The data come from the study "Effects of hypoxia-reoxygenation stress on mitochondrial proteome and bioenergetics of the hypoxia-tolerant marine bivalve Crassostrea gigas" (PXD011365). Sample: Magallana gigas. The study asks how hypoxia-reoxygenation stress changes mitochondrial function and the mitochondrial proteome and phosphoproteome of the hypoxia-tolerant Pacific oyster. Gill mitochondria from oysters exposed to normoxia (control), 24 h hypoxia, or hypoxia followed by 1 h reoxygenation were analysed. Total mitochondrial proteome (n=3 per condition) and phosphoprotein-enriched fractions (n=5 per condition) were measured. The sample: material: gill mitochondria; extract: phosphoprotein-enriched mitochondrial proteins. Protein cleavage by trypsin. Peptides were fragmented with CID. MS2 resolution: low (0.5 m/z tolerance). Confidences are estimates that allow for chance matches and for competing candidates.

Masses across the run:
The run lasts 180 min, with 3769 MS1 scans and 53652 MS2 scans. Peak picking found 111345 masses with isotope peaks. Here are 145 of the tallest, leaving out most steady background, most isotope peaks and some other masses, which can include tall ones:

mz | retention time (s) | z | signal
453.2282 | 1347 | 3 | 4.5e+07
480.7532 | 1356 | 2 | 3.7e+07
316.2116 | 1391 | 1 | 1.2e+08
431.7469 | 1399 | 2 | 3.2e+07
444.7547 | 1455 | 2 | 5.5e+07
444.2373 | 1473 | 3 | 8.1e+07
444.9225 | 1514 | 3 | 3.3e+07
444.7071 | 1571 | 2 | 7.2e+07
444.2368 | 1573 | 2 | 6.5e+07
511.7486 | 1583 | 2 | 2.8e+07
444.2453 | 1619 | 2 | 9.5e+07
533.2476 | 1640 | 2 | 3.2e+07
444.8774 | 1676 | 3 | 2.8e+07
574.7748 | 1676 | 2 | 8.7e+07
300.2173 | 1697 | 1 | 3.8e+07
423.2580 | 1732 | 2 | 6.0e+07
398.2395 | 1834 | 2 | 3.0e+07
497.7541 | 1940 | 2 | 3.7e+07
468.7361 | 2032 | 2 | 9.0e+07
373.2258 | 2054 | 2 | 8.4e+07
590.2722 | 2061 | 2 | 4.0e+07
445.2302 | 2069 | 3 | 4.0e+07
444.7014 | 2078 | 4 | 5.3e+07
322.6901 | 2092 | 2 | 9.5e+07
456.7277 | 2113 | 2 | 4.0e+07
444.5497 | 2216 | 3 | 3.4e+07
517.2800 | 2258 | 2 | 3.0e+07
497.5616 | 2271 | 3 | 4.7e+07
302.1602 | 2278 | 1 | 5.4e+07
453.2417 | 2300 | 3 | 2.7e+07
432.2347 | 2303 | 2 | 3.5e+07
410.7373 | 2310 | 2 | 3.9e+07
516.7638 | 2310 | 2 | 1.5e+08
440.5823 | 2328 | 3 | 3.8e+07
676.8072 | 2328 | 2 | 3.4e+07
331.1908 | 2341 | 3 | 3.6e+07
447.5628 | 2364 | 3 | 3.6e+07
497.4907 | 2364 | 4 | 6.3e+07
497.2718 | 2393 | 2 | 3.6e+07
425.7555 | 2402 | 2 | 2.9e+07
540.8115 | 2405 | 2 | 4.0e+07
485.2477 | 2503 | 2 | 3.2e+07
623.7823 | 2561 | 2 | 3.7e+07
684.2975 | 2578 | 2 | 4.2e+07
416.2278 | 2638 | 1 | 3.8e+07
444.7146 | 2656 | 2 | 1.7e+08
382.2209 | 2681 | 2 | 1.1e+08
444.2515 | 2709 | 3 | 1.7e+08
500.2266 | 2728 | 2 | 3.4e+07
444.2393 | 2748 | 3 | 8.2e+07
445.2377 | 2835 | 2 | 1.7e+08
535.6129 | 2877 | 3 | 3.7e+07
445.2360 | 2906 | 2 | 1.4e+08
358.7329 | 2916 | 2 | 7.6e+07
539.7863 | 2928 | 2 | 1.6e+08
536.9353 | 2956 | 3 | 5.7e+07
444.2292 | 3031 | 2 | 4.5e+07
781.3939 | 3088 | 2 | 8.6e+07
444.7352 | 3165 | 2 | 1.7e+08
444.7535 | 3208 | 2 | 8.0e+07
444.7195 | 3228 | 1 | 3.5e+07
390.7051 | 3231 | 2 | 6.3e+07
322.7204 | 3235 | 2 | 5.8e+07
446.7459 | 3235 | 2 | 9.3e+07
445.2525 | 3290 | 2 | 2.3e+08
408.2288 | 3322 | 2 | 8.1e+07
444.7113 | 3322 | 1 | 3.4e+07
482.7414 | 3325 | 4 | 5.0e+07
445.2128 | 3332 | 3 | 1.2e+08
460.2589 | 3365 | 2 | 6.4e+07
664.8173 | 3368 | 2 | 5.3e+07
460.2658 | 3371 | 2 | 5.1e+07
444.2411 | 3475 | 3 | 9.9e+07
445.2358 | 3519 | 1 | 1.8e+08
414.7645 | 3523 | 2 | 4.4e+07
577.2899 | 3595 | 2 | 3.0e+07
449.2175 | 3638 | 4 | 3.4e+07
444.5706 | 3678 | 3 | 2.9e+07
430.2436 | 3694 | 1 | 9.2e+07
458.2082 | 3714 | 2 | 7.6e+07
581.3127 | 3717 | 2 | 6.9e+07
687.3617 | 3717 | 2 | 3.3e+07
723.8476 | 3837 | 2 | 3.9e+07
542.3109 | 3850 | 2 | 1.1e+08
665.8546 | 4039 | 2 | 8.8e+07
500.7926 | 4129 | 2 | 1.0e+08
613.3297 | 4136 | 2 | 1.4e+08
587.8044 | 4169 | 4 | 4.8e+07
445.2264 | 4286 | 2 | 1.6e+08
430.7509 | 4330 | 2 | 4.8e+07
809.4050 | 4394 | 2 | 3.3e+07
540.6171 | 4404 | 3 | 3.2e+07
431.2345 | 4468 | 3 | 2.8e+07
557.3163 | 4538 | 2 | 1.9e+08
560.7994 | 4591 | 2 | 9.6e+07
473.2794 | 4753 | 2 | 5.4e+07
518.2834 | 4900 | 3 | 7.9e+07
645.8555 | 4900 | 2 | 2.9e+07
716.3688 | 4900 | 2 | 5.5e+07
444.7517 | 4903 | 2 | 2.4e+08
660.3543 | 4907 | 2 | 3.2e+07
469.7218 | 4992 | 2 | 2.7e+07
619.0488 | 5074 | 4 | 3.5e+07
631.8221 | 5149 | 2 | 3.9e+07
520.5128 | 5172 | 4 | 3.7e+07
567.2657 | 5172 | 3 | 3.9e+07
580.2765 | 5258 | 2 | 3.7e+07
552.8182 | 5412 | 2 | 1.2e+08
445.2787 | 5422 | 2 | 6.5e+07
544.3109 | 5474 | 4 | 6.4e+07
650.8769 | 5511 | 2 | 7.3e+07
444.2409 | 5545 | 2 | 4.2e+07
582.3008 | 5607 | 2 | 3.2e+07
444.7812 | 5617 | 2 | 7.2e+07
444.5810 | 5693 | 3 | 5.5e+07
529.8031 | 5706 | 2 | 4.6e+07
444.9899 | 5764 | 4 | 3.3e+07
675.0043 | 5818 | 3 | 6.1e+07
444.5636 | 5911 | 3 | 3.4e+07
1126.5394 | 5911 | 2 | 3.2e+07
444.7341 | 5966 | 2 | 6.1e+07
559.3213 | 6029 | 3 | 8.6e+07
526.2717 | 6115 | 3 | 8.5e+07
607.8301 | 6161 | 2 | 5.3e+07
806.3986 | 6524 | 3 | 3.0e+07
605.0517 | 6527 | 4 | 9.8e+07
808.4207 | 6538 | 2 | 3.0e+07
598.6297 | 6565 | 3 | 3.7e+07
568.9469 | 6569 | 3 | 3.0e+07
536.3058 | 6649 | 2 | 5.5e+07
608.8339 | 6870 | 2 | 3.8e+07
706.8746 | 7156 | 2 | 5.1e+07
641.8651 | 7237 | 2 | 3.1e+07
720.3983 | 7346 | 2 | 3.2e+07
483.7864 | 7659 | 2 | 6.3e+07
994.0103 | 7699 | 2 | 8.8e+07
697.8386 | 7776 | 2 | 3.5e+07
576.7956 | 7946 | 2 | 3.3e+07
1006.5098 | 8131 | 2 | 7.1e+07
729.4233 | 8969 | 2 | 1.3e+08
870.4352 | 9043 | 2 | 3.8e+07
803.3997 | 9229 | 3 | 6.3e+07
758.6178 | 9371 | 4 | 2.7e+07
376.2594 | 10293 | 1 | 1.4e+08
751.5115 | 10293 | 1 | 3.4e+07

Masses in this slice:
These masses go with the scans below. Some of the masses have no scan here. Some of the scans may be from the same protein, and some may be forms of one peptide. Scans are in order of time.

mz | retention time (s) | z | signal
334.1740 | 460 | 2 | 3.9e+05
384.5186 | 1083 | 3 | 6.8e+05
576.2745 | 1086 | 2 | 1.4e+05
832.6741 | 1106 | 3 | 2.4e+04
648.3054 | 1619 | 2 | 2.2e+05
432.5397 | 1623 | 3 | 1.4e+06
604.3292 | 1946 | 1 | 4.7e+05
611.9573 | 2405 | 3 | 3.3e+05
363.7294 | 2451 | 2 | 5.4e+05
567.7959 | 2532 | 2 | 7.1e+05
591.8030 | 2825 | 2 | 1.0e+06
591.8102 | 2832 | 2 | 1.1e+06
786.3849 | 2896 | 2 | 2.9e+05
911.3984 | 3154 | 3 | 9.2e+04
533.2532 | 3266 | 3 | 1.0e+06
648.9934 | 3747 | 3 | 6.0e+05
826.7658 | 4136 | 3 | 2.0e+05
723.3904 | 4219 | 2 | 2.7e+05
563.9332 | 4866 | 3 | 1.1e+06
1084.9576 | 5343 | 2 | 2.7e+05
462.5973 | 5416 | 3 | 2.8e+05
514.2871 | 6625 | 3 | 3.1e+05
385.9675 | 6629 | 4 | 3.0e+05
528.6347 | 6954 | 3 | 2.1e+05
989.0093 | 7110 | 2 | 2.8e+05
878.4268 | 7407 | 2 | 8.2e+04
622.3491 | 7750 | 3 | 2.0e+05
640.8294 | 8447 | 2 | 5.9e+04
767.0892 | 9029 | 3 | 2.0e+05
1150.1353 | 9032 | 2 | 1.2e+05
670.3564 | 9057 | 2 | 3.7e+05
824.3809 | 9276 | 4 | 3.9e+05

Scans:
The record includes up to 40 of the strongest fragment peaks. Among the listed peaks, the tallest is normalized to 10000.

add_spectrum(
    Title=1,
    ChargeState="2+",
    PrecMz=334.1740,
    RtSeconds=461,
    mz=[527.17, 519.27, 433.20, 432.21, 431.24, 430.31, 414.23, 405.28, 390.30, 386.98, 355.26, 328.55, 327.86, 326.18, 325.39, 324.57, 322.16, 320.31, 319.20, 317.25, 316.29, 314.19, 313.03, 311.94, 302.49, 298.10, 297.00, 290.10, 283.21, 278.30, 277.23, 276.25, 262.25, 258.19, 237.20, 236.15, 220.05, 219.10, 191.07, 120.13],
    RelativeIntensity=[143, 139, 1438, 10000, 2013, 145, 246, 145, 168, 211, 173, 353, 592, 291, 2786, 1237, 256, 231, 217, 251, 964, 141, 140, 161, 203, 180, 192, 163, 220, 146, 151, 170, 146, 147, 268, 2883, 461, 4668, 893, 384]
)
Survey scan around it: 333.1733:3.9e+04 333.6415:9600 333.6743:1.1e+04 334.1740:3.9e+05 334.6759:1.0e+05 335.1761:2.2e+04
What each peak is: nothing assigned
Proposed peptide: not identified

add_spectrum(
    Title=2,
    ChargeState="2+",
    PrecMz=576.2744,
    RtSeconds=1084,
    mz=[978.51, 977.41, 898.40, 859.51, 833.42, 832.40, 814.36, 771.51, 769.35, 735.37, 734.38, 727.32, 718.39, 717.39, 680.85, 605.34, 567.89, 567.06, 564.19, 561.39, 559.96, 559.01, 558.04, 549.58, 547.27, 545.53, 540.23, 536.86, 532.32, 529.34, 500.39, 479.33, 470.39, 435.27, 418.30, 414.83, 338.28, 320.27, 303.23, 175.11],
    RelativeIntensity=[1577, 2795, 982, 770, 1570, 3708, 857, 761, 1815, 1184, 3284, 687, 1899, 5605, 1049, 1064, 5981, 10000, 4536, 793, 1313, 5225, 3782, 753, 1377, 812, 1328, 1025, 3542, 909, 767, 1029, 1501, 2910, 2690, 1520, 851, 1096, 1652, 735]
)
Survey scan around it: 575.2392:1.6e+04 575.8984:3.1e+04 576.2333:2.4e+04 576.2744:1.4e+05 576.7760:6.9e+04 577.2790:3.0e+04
What each peak is:
- 175.11: y1
- 303.23: b2-NH3
- 320.27: b2
- 418.30: y3 or b3-NH3
- 435.27: b3
- 529.34: y4-H2O
- 547.27: y4
- 567.06: p-H2O++
- 605.34: b5
- 717.39: y6
- 718.39: y6 isotope
- 734.38: b6
- 735.37: b6 isotope
- 814.36: y7-H2O
- 832.40: y7
- 833.42: y7 isotope
- 977.41: b8
- 978.51: b8 isotope
Proposed peptide: YRDGIENER [99%]
Protein: Short-chain collagen C4 (A0A8W8IHG7, Magallana gigas)

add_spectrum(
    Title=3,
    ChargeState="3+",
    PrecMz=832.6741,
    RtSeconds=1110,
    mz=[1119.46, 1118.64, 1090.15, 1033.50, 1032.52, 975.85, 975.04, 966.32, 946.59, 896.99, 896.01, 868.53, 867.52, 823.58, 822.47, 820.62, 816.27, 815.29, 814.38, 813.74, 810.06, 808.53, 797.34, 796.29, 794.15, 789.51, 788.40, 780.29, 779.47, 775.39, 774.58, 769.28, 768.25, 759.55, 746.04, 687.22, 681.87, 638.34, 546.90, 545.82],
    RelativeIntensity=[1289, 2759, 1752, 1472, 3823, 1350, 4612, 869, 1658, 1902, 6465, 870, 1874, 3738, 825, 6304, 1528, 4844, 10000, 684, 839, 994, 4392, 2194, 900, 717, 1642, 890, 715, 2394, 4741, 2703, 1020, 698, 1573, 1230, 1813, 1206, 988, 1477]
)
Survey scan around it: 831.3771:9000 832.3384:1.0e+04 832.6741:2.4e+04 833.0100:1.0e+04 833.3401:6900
What each peak is:
- 545.82: y11++
- 638.34: y13++
- 681.87: y14++
- 687.22: b8-H2O
- 746.04: y16++ or y25+++
- 774.58: y17++
- 780.29: b19++
- 794.15: y27+++
- 823.58: b20++
- 867.52: y19++ or b21++
- 896.01: y20++
- 946.59: y21++
- 975.04: y22++
- 1032.52: y23++ or b25++
- 1090.15: y24++
- 1118.64: y25++
Proposed peptide: DGSGDDGTGGEGGASGQGPSSSGGEEKR with an M+1 precursor [90%]
Protein: ATP-dependent Clp protease ATP-binding subunit clpX-like, mitochondrial (CGI_10024783, K1S4I2, Magallana gigas)

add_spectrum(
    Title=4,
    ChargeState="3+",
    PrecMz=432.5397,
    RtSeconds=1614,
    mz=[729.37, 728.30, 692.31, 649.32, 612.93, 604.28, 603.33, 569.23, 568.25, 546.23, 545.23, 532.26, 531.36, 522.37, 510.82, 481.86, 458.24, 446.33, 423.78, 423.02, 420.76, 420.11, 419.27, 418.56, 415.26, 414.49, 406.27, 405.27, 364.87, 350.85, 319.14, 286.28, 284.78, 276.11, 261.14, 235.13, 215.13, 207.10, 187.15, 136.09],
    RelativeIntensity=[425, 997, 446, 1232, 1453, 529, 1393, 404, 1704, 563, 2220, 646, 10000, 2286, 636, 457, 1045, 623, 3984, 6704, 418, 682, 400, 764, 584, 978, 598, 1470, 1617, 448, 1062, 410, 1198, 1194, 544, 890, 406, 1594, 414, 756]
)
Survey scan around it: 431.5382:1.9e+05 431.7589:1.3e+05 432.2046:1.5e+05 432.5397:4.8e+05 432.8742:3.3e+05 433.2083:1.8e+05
What each peak is:
- 136.09: Imm-Y
- 207.10: a2
- 235.13: b2
- 276.11: y2
- 284.78: y4++
- 364.87: b7++
- 405.27: y3
- 446.33: b8++
- 481.86: y8++
- 510.82: b9++
- 522.37: y9-H2O++
- 531.36: y9++
- 568.25: y4
- 569.23: y4 isotope
- 612.93: y10++
- 728.30: b7
- 729.37: b7 isotope
Proposed peptide: AYVHGAEYETR [99%]
Protein: Short-chain collagen C4 (A0A8W8IHG7, Magallana gigas)

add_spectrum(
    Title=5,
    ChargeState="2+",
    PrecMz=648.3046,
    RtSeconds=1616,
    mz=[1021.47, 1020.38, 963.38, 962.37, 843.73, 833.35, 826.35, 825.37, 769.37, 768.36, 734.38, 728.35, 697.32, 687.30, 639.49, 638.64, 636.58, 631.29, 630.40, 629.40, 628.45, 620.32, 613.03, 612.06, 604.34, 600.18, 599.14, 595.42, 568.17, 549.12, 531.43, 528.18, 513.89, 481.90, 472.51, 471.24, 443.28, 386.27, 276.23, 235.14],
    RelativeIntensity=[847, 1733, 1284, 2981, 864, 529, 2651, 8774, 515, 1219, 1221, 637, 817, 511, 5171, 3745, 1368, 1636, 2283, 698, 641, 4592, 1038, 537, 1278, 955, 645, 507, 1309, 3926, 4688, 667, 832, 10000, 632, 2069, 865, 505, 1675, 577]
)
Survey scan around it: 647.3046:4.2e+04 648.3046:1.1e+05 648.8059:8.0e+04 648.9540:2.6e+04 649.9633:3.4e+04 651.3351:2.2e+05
The same neutral mass as scan 4, in a different charge state and at about the same time. The peaks in common include that scan's b2, b7, y2, y4, y8++, y9++ and y10++.
What each peak is:
- 235.14: b2
- 276.23: y2
- 443.28: a4
- 471.24: b4
- 481.90: y8++
- 528.18: b5
- 531.43: y9++
- 568.17: y4
- 599.14: b6
- 613.03: y10++
- 639.49: p-H2O++
- 697.32: y5
- 728.35: b7
- 768.36: y6
- 769.37: y6 isotope
- 825.37: y7
- 826.35: y7 isotope
- 962.37: y8
- 963.38: y8 isotope
- 1020.38: b9
- 1021.47: b9 isotope
Proposed peptide: AYVHGAEYETR [99%]
Protein: Short-chain collagen C4 (A0A8W8IHG7, Magallana gigas)

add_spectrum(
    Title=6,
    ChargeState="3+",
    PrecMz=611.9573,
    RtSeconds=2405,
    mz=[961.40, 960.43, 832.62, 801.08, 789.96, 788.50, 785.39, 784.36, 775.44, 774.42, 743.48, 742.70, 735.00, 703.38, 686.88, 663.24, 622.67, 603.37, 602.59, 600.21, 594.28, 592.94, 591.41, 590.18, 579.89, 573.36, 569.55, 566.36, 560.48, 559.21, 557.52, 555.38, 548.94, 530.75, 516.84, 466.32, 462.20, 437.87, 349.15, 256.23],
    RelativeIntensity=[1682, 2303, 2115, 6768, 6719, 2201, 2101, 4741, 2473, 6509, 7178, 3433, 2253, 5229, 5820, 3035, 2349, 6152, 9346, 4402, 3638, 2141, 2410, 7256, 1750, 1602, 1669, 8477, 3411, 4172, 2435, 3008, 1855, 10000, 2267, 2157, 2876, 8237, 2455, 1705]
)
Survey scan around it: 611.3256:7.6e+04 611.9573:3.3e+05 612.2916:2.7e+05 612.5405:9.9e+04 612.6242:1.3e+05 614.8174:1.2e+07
What each peak is:
- 256.23: b2
- 349.15: y3
- 437.87: b7++
- 462.20: y4
- 466.32: b8++
- 530.75: b9++
- 566.36: b10++
- 590.18: y5
- 600.21: b5
- 622.67: b11++
- 686.88: b12++
- 703.38: y6
- 743.48: b13++
- 774.42: y7
- 775.44: y7 isotope
- 789.96: y14++
- 801.08: b14++
- 960.43: y9
- 961.40: y9 isotope
Proposed peptide: VRPC(cam)SNC(cam)GEALQIDSK [99%]
Protein: ATP-dependent Clp protease ATP-binding subunit clpX-like, mitochondrial (CGI_10024783, K1S4I2, Magallana gigas)

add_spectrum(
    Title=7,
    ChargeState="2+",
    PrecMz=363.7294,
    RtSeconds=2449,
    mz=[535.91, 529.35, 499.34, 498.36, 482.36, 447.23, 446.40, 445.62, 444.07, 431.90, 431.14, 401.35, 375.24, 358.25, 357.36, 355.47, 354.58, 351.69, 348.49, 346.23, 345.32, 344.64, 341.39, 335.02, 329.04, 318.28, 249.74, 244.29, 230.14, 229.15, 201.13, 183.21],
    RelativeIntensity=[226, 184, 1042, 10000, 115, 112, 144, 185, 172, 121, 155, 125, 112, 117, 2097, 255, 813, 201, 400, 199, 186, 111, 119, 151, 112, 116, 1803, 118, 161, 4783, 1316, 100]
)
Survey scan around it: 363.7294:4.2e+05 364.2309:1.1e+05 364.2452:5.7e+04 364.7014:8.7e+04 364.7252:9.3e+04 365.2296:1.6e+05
What each peak is: nothing assigned
Proposed peptide: not identified

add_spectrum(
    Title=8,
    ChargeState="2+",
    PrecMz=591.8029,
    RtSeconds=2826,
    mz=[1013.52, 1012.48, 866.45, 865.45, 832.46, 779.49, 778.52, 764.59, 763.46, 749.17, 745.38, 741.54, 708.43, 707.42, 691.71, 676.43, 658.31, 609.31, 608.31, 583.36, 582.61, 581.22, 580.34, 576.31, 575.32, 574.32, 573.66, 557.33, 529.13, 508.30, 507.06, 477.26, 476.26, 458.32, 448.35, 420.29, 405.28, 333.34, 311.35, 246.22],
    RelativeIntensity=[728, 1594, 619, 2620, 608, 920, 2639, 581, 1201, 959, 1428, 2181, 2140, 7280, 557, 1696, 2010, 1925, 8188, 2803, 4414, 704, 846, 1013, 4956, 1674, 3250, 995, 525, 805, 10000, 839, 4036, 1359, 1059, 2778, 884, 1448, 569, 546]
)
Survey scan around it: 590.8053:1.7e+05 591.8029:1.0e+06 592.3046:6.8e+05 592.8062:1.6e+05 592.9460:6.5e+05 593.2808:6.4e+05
What each peak is:
- 246.22: y2
- 333.34: y3
- 405.28: b4
- 420.29: y4
- 448.35: a5
- 458.32: b5-H2O
- 476.26: b5
- 477.26: b5 isotope
- 507.06: y10++
- 557.33: b6-H2O
- 575.32: b6
- 576.31: b6 isotope
- 582.61: p-H2O++
- 608.31: y6
- 609.31: y6 isotope
- 658.31: b7-H2O
- 676.43: b7
- 707.42: y7
- 708.43: y7 isotope
- 745.38: b8-H2O
- 763.46: b8
- 764.59: b8 isotope
- 778.52: y8
- 779.49: y8 isotope
- 832.46: b9-H2O
- 865.45: y9
- 866.45: y9 isotope
- 1012.48: y10
- 1013.52: y10 isotope
Proposed peptide: VAFSAVTSSSAR [90%]
Protein: C1q domain-containing protein (A0A8W8JDE8, Magallana gigas)

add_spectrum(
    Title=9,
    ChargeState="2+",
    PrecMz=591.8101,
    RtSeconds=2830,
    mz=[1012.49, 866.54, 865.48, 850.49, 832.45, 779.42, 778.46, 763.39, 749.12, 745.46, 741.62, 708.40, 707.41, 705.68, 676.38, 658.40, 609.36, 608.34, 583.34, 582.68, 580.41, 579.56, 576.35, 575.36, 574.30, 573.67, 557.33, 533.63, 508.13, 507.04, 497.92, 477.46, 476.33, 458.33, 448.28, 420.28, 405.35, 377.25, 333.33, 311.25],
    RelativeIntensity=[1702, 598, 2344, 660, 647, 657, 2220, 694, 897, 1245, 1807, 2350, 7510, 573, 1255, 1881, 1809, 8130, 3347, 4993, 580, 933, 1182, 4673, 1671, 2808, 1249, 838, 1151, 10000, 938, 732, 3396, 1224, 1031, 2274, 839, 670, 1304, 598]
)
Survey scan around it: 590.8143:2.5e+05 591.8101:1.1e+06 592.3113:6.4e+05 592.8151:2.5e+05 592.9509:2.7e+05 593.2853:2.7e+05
The same precursor as scan 8 and at about the same time. Recurring here: scan 8's y3, y4, y6, y7, y8, y9, y10 and y10++.
What each peak is:
- 333.33: y3
- 377.25: a4
- 405.35: b4
- 420.28: y4
- 448.28: a5
- 458.33: b5-H2O
- 476.33: b5
- 477.46: b5 isotope
- 497.92: y10-H2O++
- 507.04: y10++
- 557.33: b6-H2O
- 575.36: b6
- 576.35: b6 isotope
- 582.68: p-H2O++
- 608.34: y6
- 609.36: y6 isotope
- 658.40: b7-H2O
- 676.38: b7
- 707.41: y7
- 708.40: y7 isotope
- 745.46: b8-H2O
- 763.39: b8
- 778.46: y8
- 779.42: y8 isotope
- 832.45: b9-H2O
- 850.49: b9
- 865.48: y9
- 866.54: y9 isotope
- 1012.49: y10
Proposed peptide: VAFSAVTSSSAR [99%]
Protein: C1q domain-containing protein (A0A8W8JDE8, Magallana gigas)

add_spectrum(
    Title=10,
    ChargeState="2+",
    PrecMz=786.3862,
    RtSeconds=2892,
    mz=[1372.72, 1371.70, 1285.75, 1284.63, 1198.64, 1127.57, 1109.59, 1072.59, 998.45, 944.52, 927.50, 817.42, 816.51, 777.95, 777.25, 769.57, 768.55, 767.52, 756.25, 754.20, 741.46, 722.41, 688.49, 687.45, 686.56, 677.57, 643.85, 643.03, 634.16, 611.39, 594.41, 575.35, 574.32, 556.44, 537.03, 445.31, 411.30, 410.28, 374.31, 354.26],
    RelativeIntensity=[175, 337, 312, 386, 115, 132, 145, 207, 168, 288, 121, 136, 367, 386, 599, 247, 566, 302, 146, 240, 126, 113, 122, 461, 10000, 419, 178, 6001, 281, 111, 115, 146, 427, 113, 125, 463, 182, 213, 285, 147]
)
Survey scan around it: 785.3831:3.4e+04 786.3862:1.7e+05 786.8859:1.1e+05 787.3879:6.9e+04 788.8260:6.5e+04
What each peak is:
- 374.31: y3
- 445.31: y4
- 574.32: y5
- 575.35: y5 isotope
- 643.03: y11++
- 677.57: y12-H2O++
- 686.56: y12++
- 687.45: y6
- 688.49: y6 isotope
- 816.51: y7
- 817.42: y7 isotope
- 944.52: y8
- 1072.59: y9
- 1109.59: b10-H2O
- 1127.57: b10
- 1198.64: b11
- 1284.63: y11
- 1285.75: y11 isotope
- 1371.70: y12
- 1372.72: y12 isotope
Proposed peptide: TVSPDQQELEAAQR [99%]
Protein: Importin subunit beta-1 (CGI_10019491, K1R2V1, Magallana gigas)

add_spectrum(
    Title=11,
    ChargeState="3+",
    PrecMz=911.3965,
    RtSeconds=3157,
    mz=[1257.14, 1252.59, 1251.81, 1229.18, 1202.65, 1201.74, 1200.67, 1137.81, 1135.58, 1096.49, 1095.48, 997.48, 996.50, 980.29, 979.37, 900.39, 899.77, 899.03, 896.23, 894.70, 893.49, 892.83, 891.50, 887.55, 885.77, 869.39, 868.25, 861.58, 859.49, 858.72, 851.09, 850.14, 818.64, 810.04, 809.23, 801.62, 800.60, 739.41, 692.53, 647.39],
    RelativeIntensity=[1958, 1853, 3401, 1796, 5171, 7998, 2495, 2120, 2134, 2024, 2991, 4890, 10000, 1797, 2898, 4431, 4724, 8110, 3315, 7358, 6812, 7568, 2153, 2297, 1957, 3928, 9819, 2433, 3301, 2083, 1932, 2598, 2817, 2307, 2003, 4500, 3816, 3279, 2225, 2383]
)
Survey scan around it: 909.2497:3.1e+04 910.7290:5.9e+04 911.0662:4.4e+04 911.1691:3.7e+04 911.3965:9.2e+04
What each peak is:
- 818.64: b15++
- 868.25: b16++ or y23+++
- 979.37: y8-H2O
- 980.29: y8-H2O isotope
- 996.50: b18++
- 1135.58: b20++
- 1251.81: y22++
Proposed peptide: EVVDSSEQDKNSTSEVQEN(deam)YEDAK with an M+1 precursor [60%] or EVVDSSEQDKN(deam)STSEVQENYEDAK with an M+1 precursor [20%] or EVVDSSEQDKNSTSEVQ(deam)ENYEDAK with an M+1 precursor [5%] or none of these [15%]
Protein: palmitoyl-protein hydrolase (A0A8W8I4F8, Magallana gigas)

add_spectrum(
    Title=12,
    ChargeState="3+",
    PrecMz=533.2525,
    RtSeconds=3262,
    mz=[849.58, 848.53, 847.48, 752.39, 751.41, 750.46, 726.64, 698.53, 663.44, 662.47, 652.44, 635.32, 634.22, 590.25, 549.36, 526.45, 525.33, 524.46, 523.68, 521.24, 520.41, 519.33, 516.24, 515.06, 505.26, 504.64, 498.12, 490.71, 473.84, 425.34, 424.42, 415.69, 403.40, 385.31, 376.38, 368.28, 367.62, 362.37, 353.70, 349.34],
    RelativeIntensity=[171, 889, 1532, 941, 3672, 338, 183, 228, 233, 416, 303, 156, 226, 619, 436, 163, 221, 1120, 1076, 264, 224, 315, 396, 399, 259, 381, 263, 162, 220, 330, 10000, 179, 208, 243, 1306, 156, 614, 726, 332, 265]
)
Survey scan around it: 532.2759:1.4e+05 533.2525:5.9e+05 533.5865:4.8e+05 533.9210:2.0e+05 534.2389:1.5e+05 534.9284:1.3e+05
What each peak is:
- 376.38: b7++
- 424.42: y7++
- 473.84: y8++
- 652.44: b6
- 750.46: y6
- 751.41: b7
- 752.39: b7 isotope
- 847.48: y7
Proposed peptide: GVHDQDVPC(cam)AVC(cam)LK [90%]
Protein: Short-chain collagen C4 (A0A8W8IHG7, Magallana gigas)

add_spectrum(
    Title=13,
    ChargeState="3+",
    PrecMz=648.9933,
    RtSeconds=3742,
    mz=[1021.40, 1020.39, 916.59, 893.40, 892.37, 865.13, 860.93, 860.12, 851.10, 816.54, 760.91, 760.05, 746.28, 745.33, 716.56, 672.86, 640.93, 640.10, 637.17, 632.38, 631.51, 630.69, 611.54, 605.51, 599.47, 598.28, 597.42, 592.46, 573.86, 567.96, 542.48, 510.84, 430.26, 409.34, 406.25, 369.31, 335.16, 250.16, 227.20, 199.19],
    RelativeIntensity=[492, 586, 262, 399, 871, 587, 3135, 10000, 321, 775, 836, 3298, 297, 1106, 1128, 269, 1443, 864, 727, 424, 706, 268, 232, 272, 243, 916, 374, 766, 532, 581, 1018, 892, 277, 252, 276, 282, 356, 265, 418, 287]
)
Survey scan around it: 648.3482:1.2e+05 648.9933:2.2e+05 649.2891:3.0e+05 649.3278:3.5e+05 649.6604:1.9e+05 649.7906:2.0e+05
What each peak is:
- 640.93: b12++
- 716.56: y13++
- 760.05: y14++
- 860.12: y16++
Proposed peptide: IISISSC(cam)AQSHPSSIAMR [99%]
Protein: AB hydrolase-1 domain-containing protein (CGI_10008581, K1Q6X7, Magallana gigas)

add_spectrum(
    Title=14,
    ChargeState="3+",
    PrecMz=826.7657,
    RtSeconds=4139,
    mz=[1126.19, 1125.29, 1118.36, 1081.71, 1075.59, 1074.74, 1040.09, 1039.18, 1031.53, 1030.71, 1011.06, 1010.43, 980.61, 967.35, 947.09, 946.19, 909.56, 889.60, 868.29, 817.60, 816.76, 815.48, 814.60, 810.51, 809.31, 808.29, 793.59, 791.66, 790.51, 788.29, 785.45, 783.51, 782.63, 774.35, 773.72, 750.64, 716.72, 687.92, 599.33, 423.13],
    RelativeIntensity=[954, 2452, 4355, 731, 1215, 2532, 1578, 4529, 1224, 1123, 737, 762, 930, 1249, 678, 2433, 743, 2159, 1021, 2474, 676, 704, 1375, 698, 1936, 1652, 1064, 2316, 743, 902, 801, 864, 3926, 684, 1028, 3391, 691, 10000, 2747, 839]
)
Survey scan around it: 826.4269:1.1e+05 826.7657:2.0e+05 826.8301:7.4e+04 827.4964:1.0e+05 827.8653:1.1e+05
What each peak is:
- 716.72: y20+++
- 750.64: y21+++
- 782.63: y14++
- 788.29: y22+++
- 889.60: y16++
- 946.19: y17++
- 967.35: y9
- 1010.43: y18++
- 1039.18: y19++
- 1074.74: y20++
- 1125.29: y21++
Proposed peptide: DLTAGELDVPENKKPENNKPVAV with an M+1 precursor [80%] or none of these [20%]
Protein: Major facilitator superfamily (MFS) profile domain-containing protein (A0A8W8KVS0, Magallana gigas), if the peptide is right

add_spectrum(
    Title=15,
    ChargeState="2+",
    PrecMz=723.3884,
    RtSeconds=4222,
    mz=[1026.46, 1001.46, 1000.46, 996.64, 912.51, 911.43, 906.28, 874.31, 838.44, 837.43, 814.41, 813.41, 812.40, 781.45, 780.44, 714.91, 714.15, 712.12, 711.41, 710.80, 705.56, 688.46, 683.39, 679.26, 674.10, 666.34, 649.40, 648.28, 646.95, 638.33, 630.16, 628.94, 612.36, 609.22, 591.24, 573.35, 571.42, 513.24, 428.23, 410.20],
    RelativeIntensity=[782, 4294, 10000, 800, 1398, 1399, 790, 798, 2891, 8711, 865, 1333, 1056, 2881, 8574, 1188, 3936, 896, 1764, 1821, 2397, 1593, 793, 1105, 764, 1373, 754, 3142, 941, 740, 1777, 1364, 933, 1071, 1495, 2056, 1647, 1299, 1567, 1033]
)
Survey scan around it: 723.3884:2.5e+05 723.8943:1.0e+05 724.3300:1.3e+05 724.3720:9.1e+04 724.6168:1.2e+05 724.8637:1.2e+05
What each peak is:
- 428.23: b5-H2O
- 591.24: b6-H2O
- 609.22: b6
- 638.33: a7
- 648.28: b7-H2O
- 649.40: b7-H2O isotope
- 666.34: b7
- 683.39: y7
- 714.15: p-H2O++
- 780.44: y8
- 781.45: y8 isotope
- 837.43: y9
- 838.44: y9 isotope
- 1000.46: y10
- 1001.46: y10 isotope
- 1026.46: b11-H2O
Proposed peptide: GTSSIYGPPIAGAVR [90%]
Protein: Major facilitator superfamily (MFS) profile domain-containing protein (A0A8W8KVS0, Magallana gigas)

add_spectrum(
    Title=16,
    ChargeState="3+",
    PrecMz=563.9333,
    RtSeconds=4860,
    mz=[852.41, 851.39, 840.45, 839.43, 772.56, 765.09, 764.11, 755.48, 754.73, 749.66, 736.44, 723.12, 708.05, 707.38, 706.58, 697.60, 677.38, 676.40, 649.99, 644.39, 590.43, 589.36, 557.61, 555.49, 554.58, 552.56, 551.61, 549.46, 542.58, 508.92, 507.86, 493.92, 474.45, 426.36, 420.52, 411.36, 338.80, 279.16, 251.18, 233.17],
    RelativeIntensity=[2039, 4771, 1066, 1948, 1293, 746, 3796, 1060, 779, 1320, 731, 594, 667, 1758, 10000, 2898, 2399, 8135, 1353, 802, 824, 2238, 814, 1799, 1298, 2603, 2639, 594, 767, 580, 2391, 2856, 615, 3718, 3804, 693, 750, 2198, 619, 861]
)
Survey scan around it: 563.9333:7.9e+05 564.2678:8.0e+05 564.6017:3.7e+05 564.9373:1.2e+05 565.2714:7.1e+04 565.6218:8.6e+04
What each peak is:
- 251.18: a2
- 279.16: b2
- 338.80: y6++
- 411.36: y7-H2O++
- 420.52: y7++
- 426.36: b7++
- 474.45: y4
- 507.86: b8++
- 551.61: b9++
- 589.36: y5
- 590.43: y5 isotope
- 649.99: y11++
- 676.40: y6
- 677.38: y6 isotope
- 697.60: y12-H2O++
- 706.58: y12++
- 723.12: b12++
- 736.44: b6
- 764.11: y13++
- 772.56: b13++
- 839.43: y7
- 840.45: y7 isotope
- 851.39: b7
- 852.41: b7 isotope
Proposed peptide: YDIKDTDYSDDLVK [99%]
Protein: Choline transporter-like protein 1 (A0A8W8L2E3, Magallana gigas)

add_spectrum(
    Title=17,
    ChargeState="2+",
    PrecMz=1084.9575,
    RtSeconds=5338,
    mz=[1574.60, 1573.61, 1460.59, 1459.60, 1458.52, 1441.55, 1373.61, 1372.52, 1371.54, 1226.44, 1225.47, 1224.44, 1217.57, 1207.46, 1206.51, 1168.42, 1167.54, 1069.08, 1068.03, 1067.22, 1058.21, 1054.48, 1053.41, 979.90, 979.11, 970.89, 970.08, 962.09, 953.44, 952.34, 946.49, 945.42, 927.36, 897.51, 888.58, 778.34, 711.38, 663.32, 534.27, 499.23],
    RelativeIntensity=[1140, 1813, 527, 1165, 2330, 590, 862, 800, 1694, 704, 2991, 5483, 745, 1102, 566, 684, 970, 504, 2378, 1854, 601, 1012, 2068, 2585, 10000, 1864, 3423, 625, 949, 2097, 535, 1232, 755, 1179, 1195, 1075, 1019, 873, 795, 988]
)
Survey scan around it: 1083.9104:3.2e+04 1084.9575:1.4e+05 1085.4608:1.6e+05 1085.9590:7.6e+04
What each peak is:
- 534.27: y5
- 663.32: y6
- 711.38: b6
- 778.34: y7
- 888.58: y16-H2O++
- 897.51: y16++
- 927.36: b8-H2O
- 945.42: b8
- 946.49: b8 isotope
- 952.34: y8
- 953.44: y8 isotope
- 970.08: y17-H2O++
- 979.11: y17++
- 1053.41: y9
- 1054.48: y9 isotope
- 1167.54: y10
- 1168.42: y10 isotope
- 1206.51: y11-H2O
- 1207.46: y11-NH3
- 1217.57: b11
- 1224.44: y11
- 1225.47: y11 isotope
- 1371.54: y12
- 1372.52: y12 isotope
- 1373.61: b12-H2O
- 1441.55: y13-NH3
- 1458.52: y13
- 1459.60: y13 isotope
- 1573.61: y14
- 1574.60: y14 isotope
Proposed peptide: LVYGYDSFGNTC(pam)DEDNTGK [75%] or none of these [25%]
Protein: Choline transporter-like protein 1 (A0A8W8L2E3, Magallana gigas), if the peptide is right

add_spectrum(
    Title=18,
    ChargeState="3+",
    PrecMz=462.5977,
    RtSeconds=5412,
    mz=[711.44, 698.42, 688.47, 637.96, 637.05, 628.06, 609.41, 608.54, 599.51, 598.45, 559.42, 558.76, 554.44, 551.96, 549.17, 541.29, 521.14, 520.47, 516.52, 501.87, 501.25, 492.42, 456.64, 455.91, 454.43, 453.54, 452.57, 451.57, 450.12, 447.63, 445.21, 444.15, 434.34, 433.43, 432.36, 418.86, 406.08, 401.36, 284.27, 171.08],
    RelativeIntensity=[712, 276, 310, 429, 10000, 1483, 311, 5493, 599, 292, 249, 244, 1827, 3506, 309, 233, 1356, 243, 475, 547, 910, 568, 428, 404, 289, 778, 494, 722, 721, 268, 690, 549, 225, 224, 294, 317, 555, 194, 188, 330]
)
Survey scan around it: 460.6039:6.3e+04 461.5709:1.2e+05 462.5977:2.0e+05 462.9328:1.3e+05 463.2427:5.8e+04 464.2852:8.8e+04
What each peak is:
- 171.08: b2
- 284.27: b3
- 501.25: y9++
- 541.29: y5
- 551.96: y10++
- 608.54: y11++
- 628.06: y12-H2O++
- 637.05: y12++
- 688.47: y6
- 698.42: b7
Proposed peptide: IGLTVTLFHEAGK [99%]
Protein: Choline transporter-like protein 1 (A0A8W8L2E3, Magallana gigas)

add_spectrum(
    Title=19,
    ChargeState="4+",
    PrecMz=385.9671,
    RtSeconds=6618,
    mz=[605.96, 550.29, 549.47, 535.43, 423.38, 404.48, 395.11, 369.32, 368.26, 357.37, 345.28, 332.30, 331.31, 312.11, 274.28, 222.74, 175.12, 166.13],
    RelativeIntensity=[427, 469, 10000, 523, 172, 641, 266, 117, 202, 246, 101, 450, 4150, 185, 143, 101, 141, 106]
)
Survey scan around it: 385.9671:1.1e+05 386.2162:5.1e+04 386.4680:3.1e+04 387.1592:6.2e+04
What each peak is:
- 331.31: y3
- 404.48: b10+++
- 549.47: b9++
- 605.96: b10++
Proposed peptide: IHLEDFKDVLGVR [90%]
Protein: NADPH oxidase 5 (A0A8W8NU14, Magallana gigas)

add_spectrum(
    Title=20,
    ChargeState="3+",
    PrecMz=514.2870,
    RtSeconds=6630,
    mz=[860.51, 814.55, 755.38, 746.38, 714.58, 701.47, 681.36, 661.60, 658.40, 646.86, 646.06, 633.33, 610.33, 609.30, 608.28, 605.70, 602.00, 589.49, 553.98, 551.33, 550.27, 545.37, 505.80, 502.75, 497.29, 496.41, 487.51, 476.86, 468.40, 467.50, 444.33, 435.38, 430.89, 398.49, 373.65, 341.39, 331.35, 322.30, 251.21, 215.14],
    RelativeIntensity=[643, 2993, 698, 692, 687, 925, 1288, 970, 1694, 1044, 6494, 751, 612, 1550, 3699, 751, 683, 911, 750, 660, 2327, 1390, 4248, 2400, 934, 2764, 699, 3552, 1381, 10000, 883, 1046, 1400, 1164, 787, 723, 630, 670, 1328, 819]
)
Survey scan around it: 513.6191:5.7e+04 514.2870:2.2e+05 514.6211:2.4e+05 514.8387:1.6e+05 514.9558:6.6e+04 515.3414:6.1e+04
What each peak is:
- 251.21: b2
- 331.35: y3
- 444.33: y4
- 467.50: y8++
- 476.86: y12+++
- 589.49: y10++
- 605.70: b10++
- 608.28: b5
- 609.30: b5 isotope
- 646.06: y11++
- 658.40: y6
- 714.58: y12++
- 755.38: b6
Proposed peptide: IHLEDFKDVLGVR [99%]
Protein: NADPH oxidase 5 (A0A8W8NU14, Magallana gigas)

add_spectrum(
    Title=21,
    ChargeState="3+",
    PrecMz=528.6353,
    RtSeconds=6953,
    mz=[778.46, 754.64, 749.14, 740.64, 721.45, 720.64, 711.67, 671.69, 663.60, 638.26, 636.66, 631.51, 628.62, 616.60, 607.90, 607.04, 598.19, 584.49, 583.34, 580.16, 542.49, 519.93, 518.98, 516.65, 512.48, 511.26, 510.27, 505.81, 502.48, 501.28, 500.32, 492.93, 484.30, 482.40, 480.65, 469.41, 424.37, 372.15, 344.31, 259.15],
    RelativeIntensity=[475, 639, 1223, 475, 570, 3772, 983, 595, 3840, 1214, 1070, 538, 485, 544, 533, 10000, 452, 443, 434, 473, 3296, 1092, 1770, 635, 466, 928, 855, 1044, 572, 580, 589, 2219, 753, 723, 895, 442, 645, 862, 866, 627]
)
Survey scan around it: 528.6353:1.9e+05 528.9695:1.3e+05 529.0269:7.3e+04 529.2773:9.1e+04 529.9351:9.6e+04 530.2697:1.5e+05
What each peak is:
- 259.15: b3
- 344.31: a4
- 372.15: b4
- 480.65: y12+++
- 482.40: y4
- 492.93: y8++
- 542.49: y9++
- 583.34: b6-NH3
- 607.04: y10++
- 663.60: y11++
- 711.67: y12-H2O++
- 720.64: y12++
- 749.14: y13++
Proposed peptide: SGNIEVYLLLHGLR [99%]
Protein: NADPH oxidase 5 (A0A8W8NU14, Magallana gigas)

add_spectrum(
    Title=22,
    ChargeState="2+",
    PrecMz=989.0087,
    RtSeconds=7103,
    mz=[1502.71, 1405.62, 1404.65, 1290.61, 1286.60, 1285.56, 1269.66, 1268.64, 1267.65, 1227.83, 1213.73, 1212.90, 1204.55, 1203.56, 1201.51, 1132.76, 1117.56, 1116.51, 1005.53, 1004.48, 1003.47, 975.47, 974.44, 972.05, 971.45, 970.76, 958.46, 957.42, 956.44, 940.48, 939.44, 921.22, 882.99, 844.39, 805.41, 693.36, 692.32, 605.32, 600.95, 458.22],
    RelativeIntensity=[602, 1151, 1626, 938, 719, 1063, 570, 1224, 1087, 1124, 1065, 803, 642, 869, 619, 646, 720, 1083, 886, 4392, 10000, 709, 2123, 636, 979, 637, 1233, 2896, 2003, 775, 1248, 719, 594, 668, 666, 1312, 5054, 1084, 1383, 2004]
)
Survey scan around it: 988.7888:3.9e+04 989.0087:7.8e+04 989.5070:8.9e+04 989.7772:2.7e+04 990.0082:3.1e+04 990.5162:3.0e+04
What each peak is:
- 458.22: y4
- 605.32: y5
- 692.32: y6
- 693.36: y6 isotope
- 805.41: y7
- 844.39: b8-NH3
- 956.44: b9-H2O
- 957.42: b9-NH3
- 958.46: b9-NH3 isotope
- 974.44: b9
- 975.47: b9 isotope
- 1003.47: y9
- 1004.48: y9 isotope
- 1116.51: y10
- 1117.56: y10 isotope
- 1203.56: y11
- 1204.55: y11 isotope
- 1267.65: b12-H2O
- 1268.64: b12-NH3
- 1269.66: b12-NH3 isotope
- 1285.56: b12
- 1286.60: b12 isotope
- 1290.61: y12
- 1404.65: y13
- 1405.62: y13 isotope
- 1502.71: b14-NH3
Proposed peptide: IMNTLNSSLPTISFPADR [99%]
Protein: Protein MIX23 (A0A8W8J305, Magallana gigas)

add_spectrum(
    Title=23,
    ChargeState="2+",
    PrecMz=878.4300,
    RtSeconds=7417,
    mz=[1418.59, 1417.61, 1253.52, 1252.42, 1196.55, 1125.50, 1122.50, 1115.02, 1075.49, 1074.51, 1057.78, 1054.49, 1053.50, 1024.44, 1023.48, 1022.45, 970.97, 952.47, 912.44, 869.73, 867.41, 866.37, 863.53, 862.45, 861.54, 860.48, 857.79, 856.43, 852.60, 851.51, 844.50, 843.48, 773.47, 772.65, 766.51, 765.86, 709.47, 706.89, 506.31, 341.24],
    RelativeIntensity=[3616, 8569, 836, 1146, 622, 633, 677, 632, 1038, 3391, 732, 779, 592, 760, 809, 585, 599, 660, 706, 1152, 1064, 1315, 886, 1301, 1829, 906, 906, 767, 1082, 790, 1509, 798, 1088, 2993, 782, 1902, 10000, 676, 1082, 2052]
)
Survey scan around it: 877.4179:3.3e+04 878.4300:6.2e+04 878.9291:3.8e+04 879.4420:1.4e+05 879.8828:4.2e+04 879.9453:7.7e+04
What each peak is:
- 866.37: b8
- 869.73: p-H2O++
- 1053.50: y9
- 1252.42: y12
- 1253.52: y12 isotope
Proposed peptide: FQDLGAAYEVLSDAEK [60%] or none of these [40%]
Protein: DnaJ-like protein subfamily B member 11 (CGI_10028542, K1QA79, Magallana gigas), if the peptide is right

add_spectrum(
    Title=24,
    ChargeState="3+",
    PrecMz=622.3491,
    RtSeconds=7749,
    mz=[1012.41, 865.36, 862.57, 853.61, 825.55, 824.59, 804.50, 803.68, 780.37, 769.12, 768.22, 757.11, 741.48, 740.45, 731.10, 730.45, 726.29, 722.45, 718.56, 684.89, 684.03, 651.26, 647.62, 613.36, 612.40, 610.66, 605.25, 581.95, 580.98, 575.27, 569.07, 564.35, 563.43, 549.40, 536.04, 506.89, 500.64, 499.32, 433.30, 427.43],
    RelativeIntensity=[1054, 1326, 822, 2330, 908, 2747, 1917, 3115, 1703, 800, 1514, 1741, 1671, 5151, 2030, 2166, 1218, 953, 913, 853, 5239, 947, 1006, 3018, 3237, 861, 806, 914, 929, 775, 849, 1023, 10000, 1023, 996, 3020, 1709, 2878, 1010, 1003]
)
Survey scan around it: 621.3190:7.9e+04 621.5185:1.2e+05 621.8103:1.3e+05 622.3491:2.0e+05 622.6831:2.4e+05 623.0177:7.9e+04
What each peak is:
- 427.43: y8++
- 433.30: b7++
- 499.32: y5
- 506.89: b8++
- 563.43: b9++
- 612.40: y6
- 684.03: b11++
- 722.45: y7-H2O
- 740.45: y7
- 741.48: y7 isotope
- 768.22: b13++
- 824.59: b14++
- 853.61: y8
- 865.36: b7
- 1012.41: b8
Proposed peptide: YRPGDYIFLQIPAIAK [90%]
Protein: NADPH oxidase 5 (A0A8W8NU14, Magallana gigas)

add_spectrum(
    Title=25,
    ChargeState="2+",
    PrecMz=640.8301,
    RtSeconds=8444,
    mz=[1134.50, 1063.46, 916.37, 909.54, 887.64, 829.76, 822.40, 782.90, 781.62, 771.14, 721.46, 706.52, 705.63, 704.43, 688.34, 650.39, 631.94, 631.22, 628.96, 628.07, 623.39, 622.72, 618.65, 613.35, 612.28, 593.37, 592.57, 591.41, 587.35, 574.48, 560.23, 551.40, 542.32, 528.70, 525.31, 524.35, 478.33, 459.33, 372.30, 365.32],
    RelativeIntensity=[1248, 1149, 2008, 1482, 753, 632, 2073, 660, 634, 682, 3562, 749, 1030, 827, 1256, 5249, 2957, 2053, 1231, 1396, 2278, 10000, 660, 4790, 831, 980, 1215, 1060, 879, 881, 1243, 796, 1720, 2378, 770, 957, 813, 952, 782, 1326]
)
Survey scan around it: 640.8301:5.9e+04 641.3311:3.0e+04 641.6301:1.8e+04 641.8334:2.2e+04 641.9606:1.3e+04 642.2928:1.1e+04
What each peak is:
- 365.32: y3
- 372.30: b3
- 459.33: b4
- 478.33: y4
- 528.70: y10++
- 542.32: b5-H2O
- 560.23: b5
- 613.35: b6-H2O
- 631.22: b6
- 631.94: p-H2O++
- 650.39: y6
- 688.34: b7
- 704.43: y7-NH3
- 721.46: y7
- 822.40: y8
- 909.54: y9
- 916.37: b9
- 1063.46: b10
- 1134.50: b11
Proposed peptide: (pyro)-QIFSTAGDIFAK [99%]
Protein: Choline transporter-like protein 1 (A0A8W8L2E3, Magallana gigas)

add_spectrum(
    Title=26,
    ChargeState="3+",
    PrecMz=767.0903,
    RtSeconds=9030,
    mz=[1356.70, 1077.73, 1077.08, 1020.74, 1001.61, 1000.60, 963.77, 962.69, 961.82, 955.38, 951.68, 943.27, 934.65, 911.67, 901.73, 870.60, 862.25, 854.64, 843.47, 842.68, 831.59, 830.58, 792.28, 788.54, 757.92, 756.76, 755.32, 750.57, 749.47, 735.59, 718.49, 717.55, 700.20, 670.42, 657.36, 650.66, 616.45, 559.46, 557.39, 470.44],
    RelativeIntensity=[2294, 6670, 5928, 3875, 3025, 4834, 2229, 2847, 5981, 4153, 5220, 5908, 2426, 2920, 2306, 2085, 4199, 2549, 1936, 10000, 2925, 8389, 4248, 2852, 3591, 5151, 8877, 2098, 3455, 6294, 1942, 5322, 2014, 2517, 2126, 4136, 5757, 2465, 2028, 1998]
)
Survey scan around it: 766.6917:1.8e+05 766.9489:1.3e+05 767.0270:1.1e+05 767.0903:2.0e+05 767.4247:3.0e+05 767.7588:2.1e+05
What each peak is:
- 559.46: y5
- 616.45: y6
- 650.66: y13++ or b12++
- 657.36: b6-H2O
- 700.20: y14++
- 717.55: y7
- 718.49: y7 isotope
- 735.59: b14++
- 756.76: y15++
- 788.54: b7
- 792.28: b15++
- 830.58: y8
- 831.59: y8 isotope
- 842.68: b16++
- 862.25: b17-H2O++
- 901.73: b8
- 943.27: y18++
- 1020.74: b20++
- 1077.08: b21++
- 1356.70: b13
Proposed peptide: EIGDPYILVNNAGILTGGELLK [90%]
Protein: Short-chain dehydrogenase/reductase 3 (CGI_10009121, K1Q0Z3, Magallana gigas)

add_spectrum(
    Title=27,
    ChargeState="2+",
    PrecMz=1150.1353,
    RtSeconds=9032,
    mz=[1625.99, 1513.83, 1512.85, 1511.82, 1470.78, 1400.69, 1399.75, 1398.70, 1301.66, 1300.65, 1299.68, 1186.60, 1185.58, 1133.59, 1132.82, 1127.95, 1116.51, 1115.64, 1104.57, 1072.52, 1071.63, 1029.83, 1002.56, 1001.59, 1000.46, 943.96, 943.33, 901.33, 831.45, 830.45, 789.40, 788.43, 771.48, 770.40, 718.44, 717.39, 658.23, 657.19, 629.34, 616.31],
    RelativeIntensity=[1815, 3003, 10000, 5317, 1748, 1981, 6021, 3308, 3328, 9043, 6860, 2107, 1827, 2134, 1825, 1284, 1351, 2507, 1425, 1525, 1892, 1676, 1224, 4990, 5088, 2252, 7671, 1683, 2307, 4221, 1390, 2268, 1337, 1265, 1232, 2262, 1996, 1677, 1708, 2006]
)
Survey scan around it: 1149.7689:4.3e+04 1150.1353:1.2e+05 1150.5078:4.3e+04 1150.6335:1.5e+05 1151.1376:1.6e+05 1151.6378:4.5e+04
The same neutral mass as scan 26, at another charge and at about the same time. The peaks in common include scan 26's b7, b8, y6, y7, y8 and y18++.
What each peak is:
- 616.31: y6
- 657.19: b6-H2O
- 658.23: b6-NH3
- 717.39: y7
- 718.44: y7 isotope
- 770.40: b7-H2O
- 788.43: b7
- 789.40: b7 isotope
- 830.45: y8
- 831.45: y8 isotope
- 901.33: b8
- 943.33: y18++
- 1000.46: b9 or y10
- 1071.63: y11
- 1072.52: y11 isotope
- 1185.58: y12
- 1299.68: y13
- 1398.70: y14
- 1511.82: y15
Proposed peptide: EIGDPYILVNNAGILTGGELLK [90%]
Protein: Short-chain dehydrogenase/reductase 3 (CGI_10009121, K1Q0Z3, Magallana gigas)

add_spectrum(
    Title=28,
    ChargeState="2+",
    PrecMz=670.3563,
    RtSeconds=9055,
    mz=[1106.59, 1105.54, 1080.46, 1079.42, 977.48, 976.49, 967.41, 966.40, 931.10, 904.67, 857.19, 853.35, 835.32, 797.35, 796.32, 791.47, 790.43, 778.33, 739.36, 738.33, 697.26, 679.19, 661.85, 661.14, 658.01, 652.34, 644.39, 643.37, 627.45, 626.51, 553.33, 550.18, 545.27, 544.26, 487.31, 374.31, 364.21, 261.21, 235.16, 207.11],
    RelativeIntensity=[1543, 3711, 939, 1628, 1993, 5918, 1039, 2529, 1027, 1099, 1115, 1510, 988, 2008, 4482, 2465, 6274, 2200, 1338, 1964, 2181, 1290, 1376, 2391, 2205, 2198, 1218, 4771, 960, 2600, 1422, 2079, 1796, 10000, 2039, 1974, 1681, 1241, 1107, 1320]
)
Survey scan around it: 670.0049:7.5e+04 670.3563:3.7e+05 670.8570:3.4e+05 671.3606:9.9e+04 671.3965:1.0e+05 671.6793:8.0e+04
What each peak is:
- 207.11: a2
- 235.16: b2
- 261.21: y2
- 364.21: b3
- 374.31: y3
- 487.31: y4
- 544.26: y5
- 545.27: y5 isotope
- 550.18: b4
- 553.33: y9++
- 643.37: y6
- 644.39: y6 isotope
- 661.14: p-H2O++
- 679.19: b5-H2O
- 697.26: b5
- 778.33: b6-H2O
- 790.43: y7
- 791.47: y7 isotope
- 796.32: b6
- 797.35: b6 isotope
- 835.32: b7-H2O
- 853.35: b7
- 966.40: b8
- 967.41: b8 isotope
- 976.49: y8
- 977.48: y8 isotope
- 1079.42: b9
- 1080.46: b9 isotope
- 1105.54: y9
- 1106.59: y9 isotope
Proposed peptide: SFEWFVGLLNK [99%]
Protein: NADPH oxidase 5 (A0A8W8NU14, Magallana gigas)

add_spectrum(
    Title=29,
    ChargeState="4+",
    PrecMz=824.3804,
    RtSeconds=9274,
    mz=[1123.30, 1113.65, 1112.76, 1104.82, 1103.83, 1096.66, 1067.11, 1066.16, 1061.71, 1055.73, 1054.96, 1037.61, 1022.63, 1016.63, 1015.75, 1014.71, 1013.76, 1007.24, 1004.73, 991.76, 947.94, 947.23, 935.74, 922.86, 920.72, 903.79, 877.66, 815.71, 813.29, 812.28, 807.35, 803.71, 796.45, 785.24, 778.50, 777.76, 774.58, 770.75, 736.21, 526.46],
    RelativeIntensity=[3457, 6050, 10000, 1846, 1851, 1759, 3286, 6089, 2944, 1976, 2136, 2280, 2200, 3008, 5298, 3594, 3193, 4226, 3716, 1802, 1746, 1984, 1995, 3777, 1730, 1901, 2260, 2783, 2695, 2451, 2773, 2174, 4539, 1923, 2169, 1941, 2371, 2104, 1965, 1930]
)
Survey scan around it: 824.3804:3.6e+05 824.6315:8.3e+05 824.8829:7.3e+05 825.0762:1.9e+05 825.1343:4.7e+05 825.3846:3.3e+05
What each peak is:
- 526.46: b10++
- 770.75: b14++
- 920.72: y7
- 935.74: y15++
- 991.76: y8
- 1015.75: y16++
- 1022.63: b18++
- 1037.61: y26+++
- 1066.16: y17++
Proposed peptide: (ac)-AAADGKHENDLTC(cam)DLC(cam)DDFLAFQEQLKK [90%]
Protein: Protein MIX23 (A0A8W8J305, Magallana gigas)

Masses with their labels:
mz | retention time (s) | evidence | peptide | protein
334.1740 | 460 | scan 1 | unknown | -
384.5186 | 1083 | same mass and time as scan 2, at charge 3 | YRDGIENER | Short-chain collagen C4 (A0A8W8IHG7)
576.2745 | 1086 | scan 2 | YRDGIENER | Short-chain collagen C4 (A0A8W8IHG7)
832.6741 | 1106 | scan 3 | DGSGDDGTGGEGGASGQGPSSSGGEEKR with an M+1 precursor | ATP-dependent Clp protease ATP-binding subunit clpX-like, mitochondrial (K1S4I2)
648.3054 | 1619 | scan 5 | AYVHGAEYETR | Short-chain collagen C4 (A0A8W8IHG7)
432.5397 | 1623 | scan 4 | AYVHGAEYETR | Short-chain collagen C4 (A0A8W8IHG7)
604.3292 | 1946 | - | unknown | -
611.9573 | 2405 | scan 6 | VRPC(cam)SNC(cam)GEALQIDSK | ATP-dependent Clp protease ATP-binding subunit clpX-like, mitochondrial (K1S4I2)
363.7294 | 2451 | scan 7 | unknown | -
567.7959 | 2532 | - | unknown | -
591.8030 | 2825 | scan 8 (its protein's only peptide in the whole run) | VAFSAVTSSSAR | C1q domain-containing protein (A0A8W8JDE8) (rests on one peptide)
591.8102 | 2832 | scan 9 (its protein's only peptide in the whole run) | VAFSAVTSSSAR | C1q domain-containing protein (A0A8W8JDE8) (rests on one peptide)
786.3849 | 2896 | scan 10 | TVSPDQQELEAAQR | Importin subunit beta-1 (K1R2V1)
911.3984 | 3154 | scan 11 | EVVDSSEQDKNSTSEVQEN(deam)YEDAK with an M+1 precursor (uncertain) | palmitoyl-protein hydrolase (A0A8W8I4F8)
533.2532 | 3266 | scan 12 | GVHDQDVPC(cam)AVC(cam)LK | Short-chain collagen C4 (A0A8W8IHG7)
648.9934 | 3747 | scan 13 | IISISSC(cam)AQSHPSSIAMR | AB hydrolase-1 domain-containing protein (K1Q6X7)
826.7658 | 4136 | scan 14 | DLTAGELDVPENKKPENNKPVAV with an M+1 precursor (uncertain) | Major facilitator superfamily (MFS) profile domain-containing protein (A0A8W8KVS0), if the peptide is right
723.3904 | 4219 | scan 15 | GTSSIYGPPIAGAVR | Major facilitator superfamily (MFS) profile domain-containing protein (A0A8W8KVS0)
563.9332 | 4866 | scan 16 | YDIKDTDYSDDLVK | Choline transporter-like protein 1 (A0A8W8L2E3)
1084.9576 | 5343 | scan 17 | LVYGYDSFGNTC(pam)DEDNTGK (uncertain) | Choline transporter-like protein 1 (A0A8W8L2E3), if the peptide is right
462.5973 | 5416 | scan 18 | IGLTVTLFHEAGK | Choline transporter-like protein 1 (A0A8W8L2E3)
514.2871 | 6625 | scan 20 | IHLEDFKDVLGVR | NADPH oxidase 5 (A0A8W8NU14)
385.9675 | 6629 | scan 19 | IHLEDFKDVLGVR | NADPH oxidase 5 (A0A8W8NU14)
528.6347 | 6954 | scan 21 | SGNIEVYLLLHGLR | NADPH oxidase 5 (A0A8W8NU14)
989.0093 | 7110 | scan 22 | IMNTLNSSLPTISFPADR | Protein MIX23 (A0A8W8J305)
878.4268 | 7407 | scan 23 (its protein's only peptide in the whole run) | FQDLGAAYEVLSDAEK (uncertain) | DnaJ-like protein subfamily B member 11 (K1QA79), if the peptide is right (rests on one peptide)
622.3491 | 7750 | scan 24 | YRPGDYIFLQIPAIAK | NADPH oxidase 5 (A0A8W8NU14)
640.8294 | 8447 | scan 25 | (pyro)-QIFSTAGDIFAK | Choline transporter-like protein 1 (A0A8W8L2E3)
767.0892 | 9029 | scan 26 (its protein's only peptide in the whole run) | EIGDPYILVNNAGILTGGELLK | Short-chain dehydrogenase/reductase 3 (K1Q0Z3) (rests on one peptide)
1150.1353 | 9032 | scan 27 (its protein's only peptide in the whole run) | EIGDPYILVNNAGILTGGELLK | Short-chain dehydrogenase/reductase 3 (K1Q0Z3) (rests on one peptide)
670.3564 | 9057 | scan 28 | SFEWFVGLLNK | NADPH oxidase 5 (A0A8W8NU14)
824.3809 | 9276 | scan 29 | (ac)-AAADGKHENDLTC(cam)DLC(cam)DDFLAFQEQLKK | Protein MIX23 (A0A8W8J305)

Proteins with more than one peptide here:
- Scans 2, 4, 5 and 12: 3 peptides of Short-chain collagen C4 (A0A8W8IHG7, Magallana gigas). These scans cover residues 69-88 and 96-109 of its 199 residues.
- Scans 3 and 6: 2 peptides of ATP-dependent Clp protease ATP-binding subunit clpX-like, mitochondrial (CGI_10024783, K1S4I2, Magallana gigas). These scans cover residues 63-106 of its 581 residues.
- Scans 16, 18 and 25: 3 peptides of Choline transporter-like protein 1 (A0A8W8L2E3, Magallana gigas). These scans cover residues 166-179, 368-379 and 505-517 of its 842 residues. Scan 17 may belong here too.
- Scans 19, 20, 21, 24 and 28: 4 peptides of NADPH oxidase 5 (A0A8W8NU14, Magallana gigas). These scans cover residues 75-87, 104-117, 486-501 and 679-689 of its 804 residues.
- Scans 22 and 29: 2 peptides of Protein MIX23 (A0A8W8J305, Magallana gigas). These scans cover residues 2-29 and 37-54 of its 151 residues.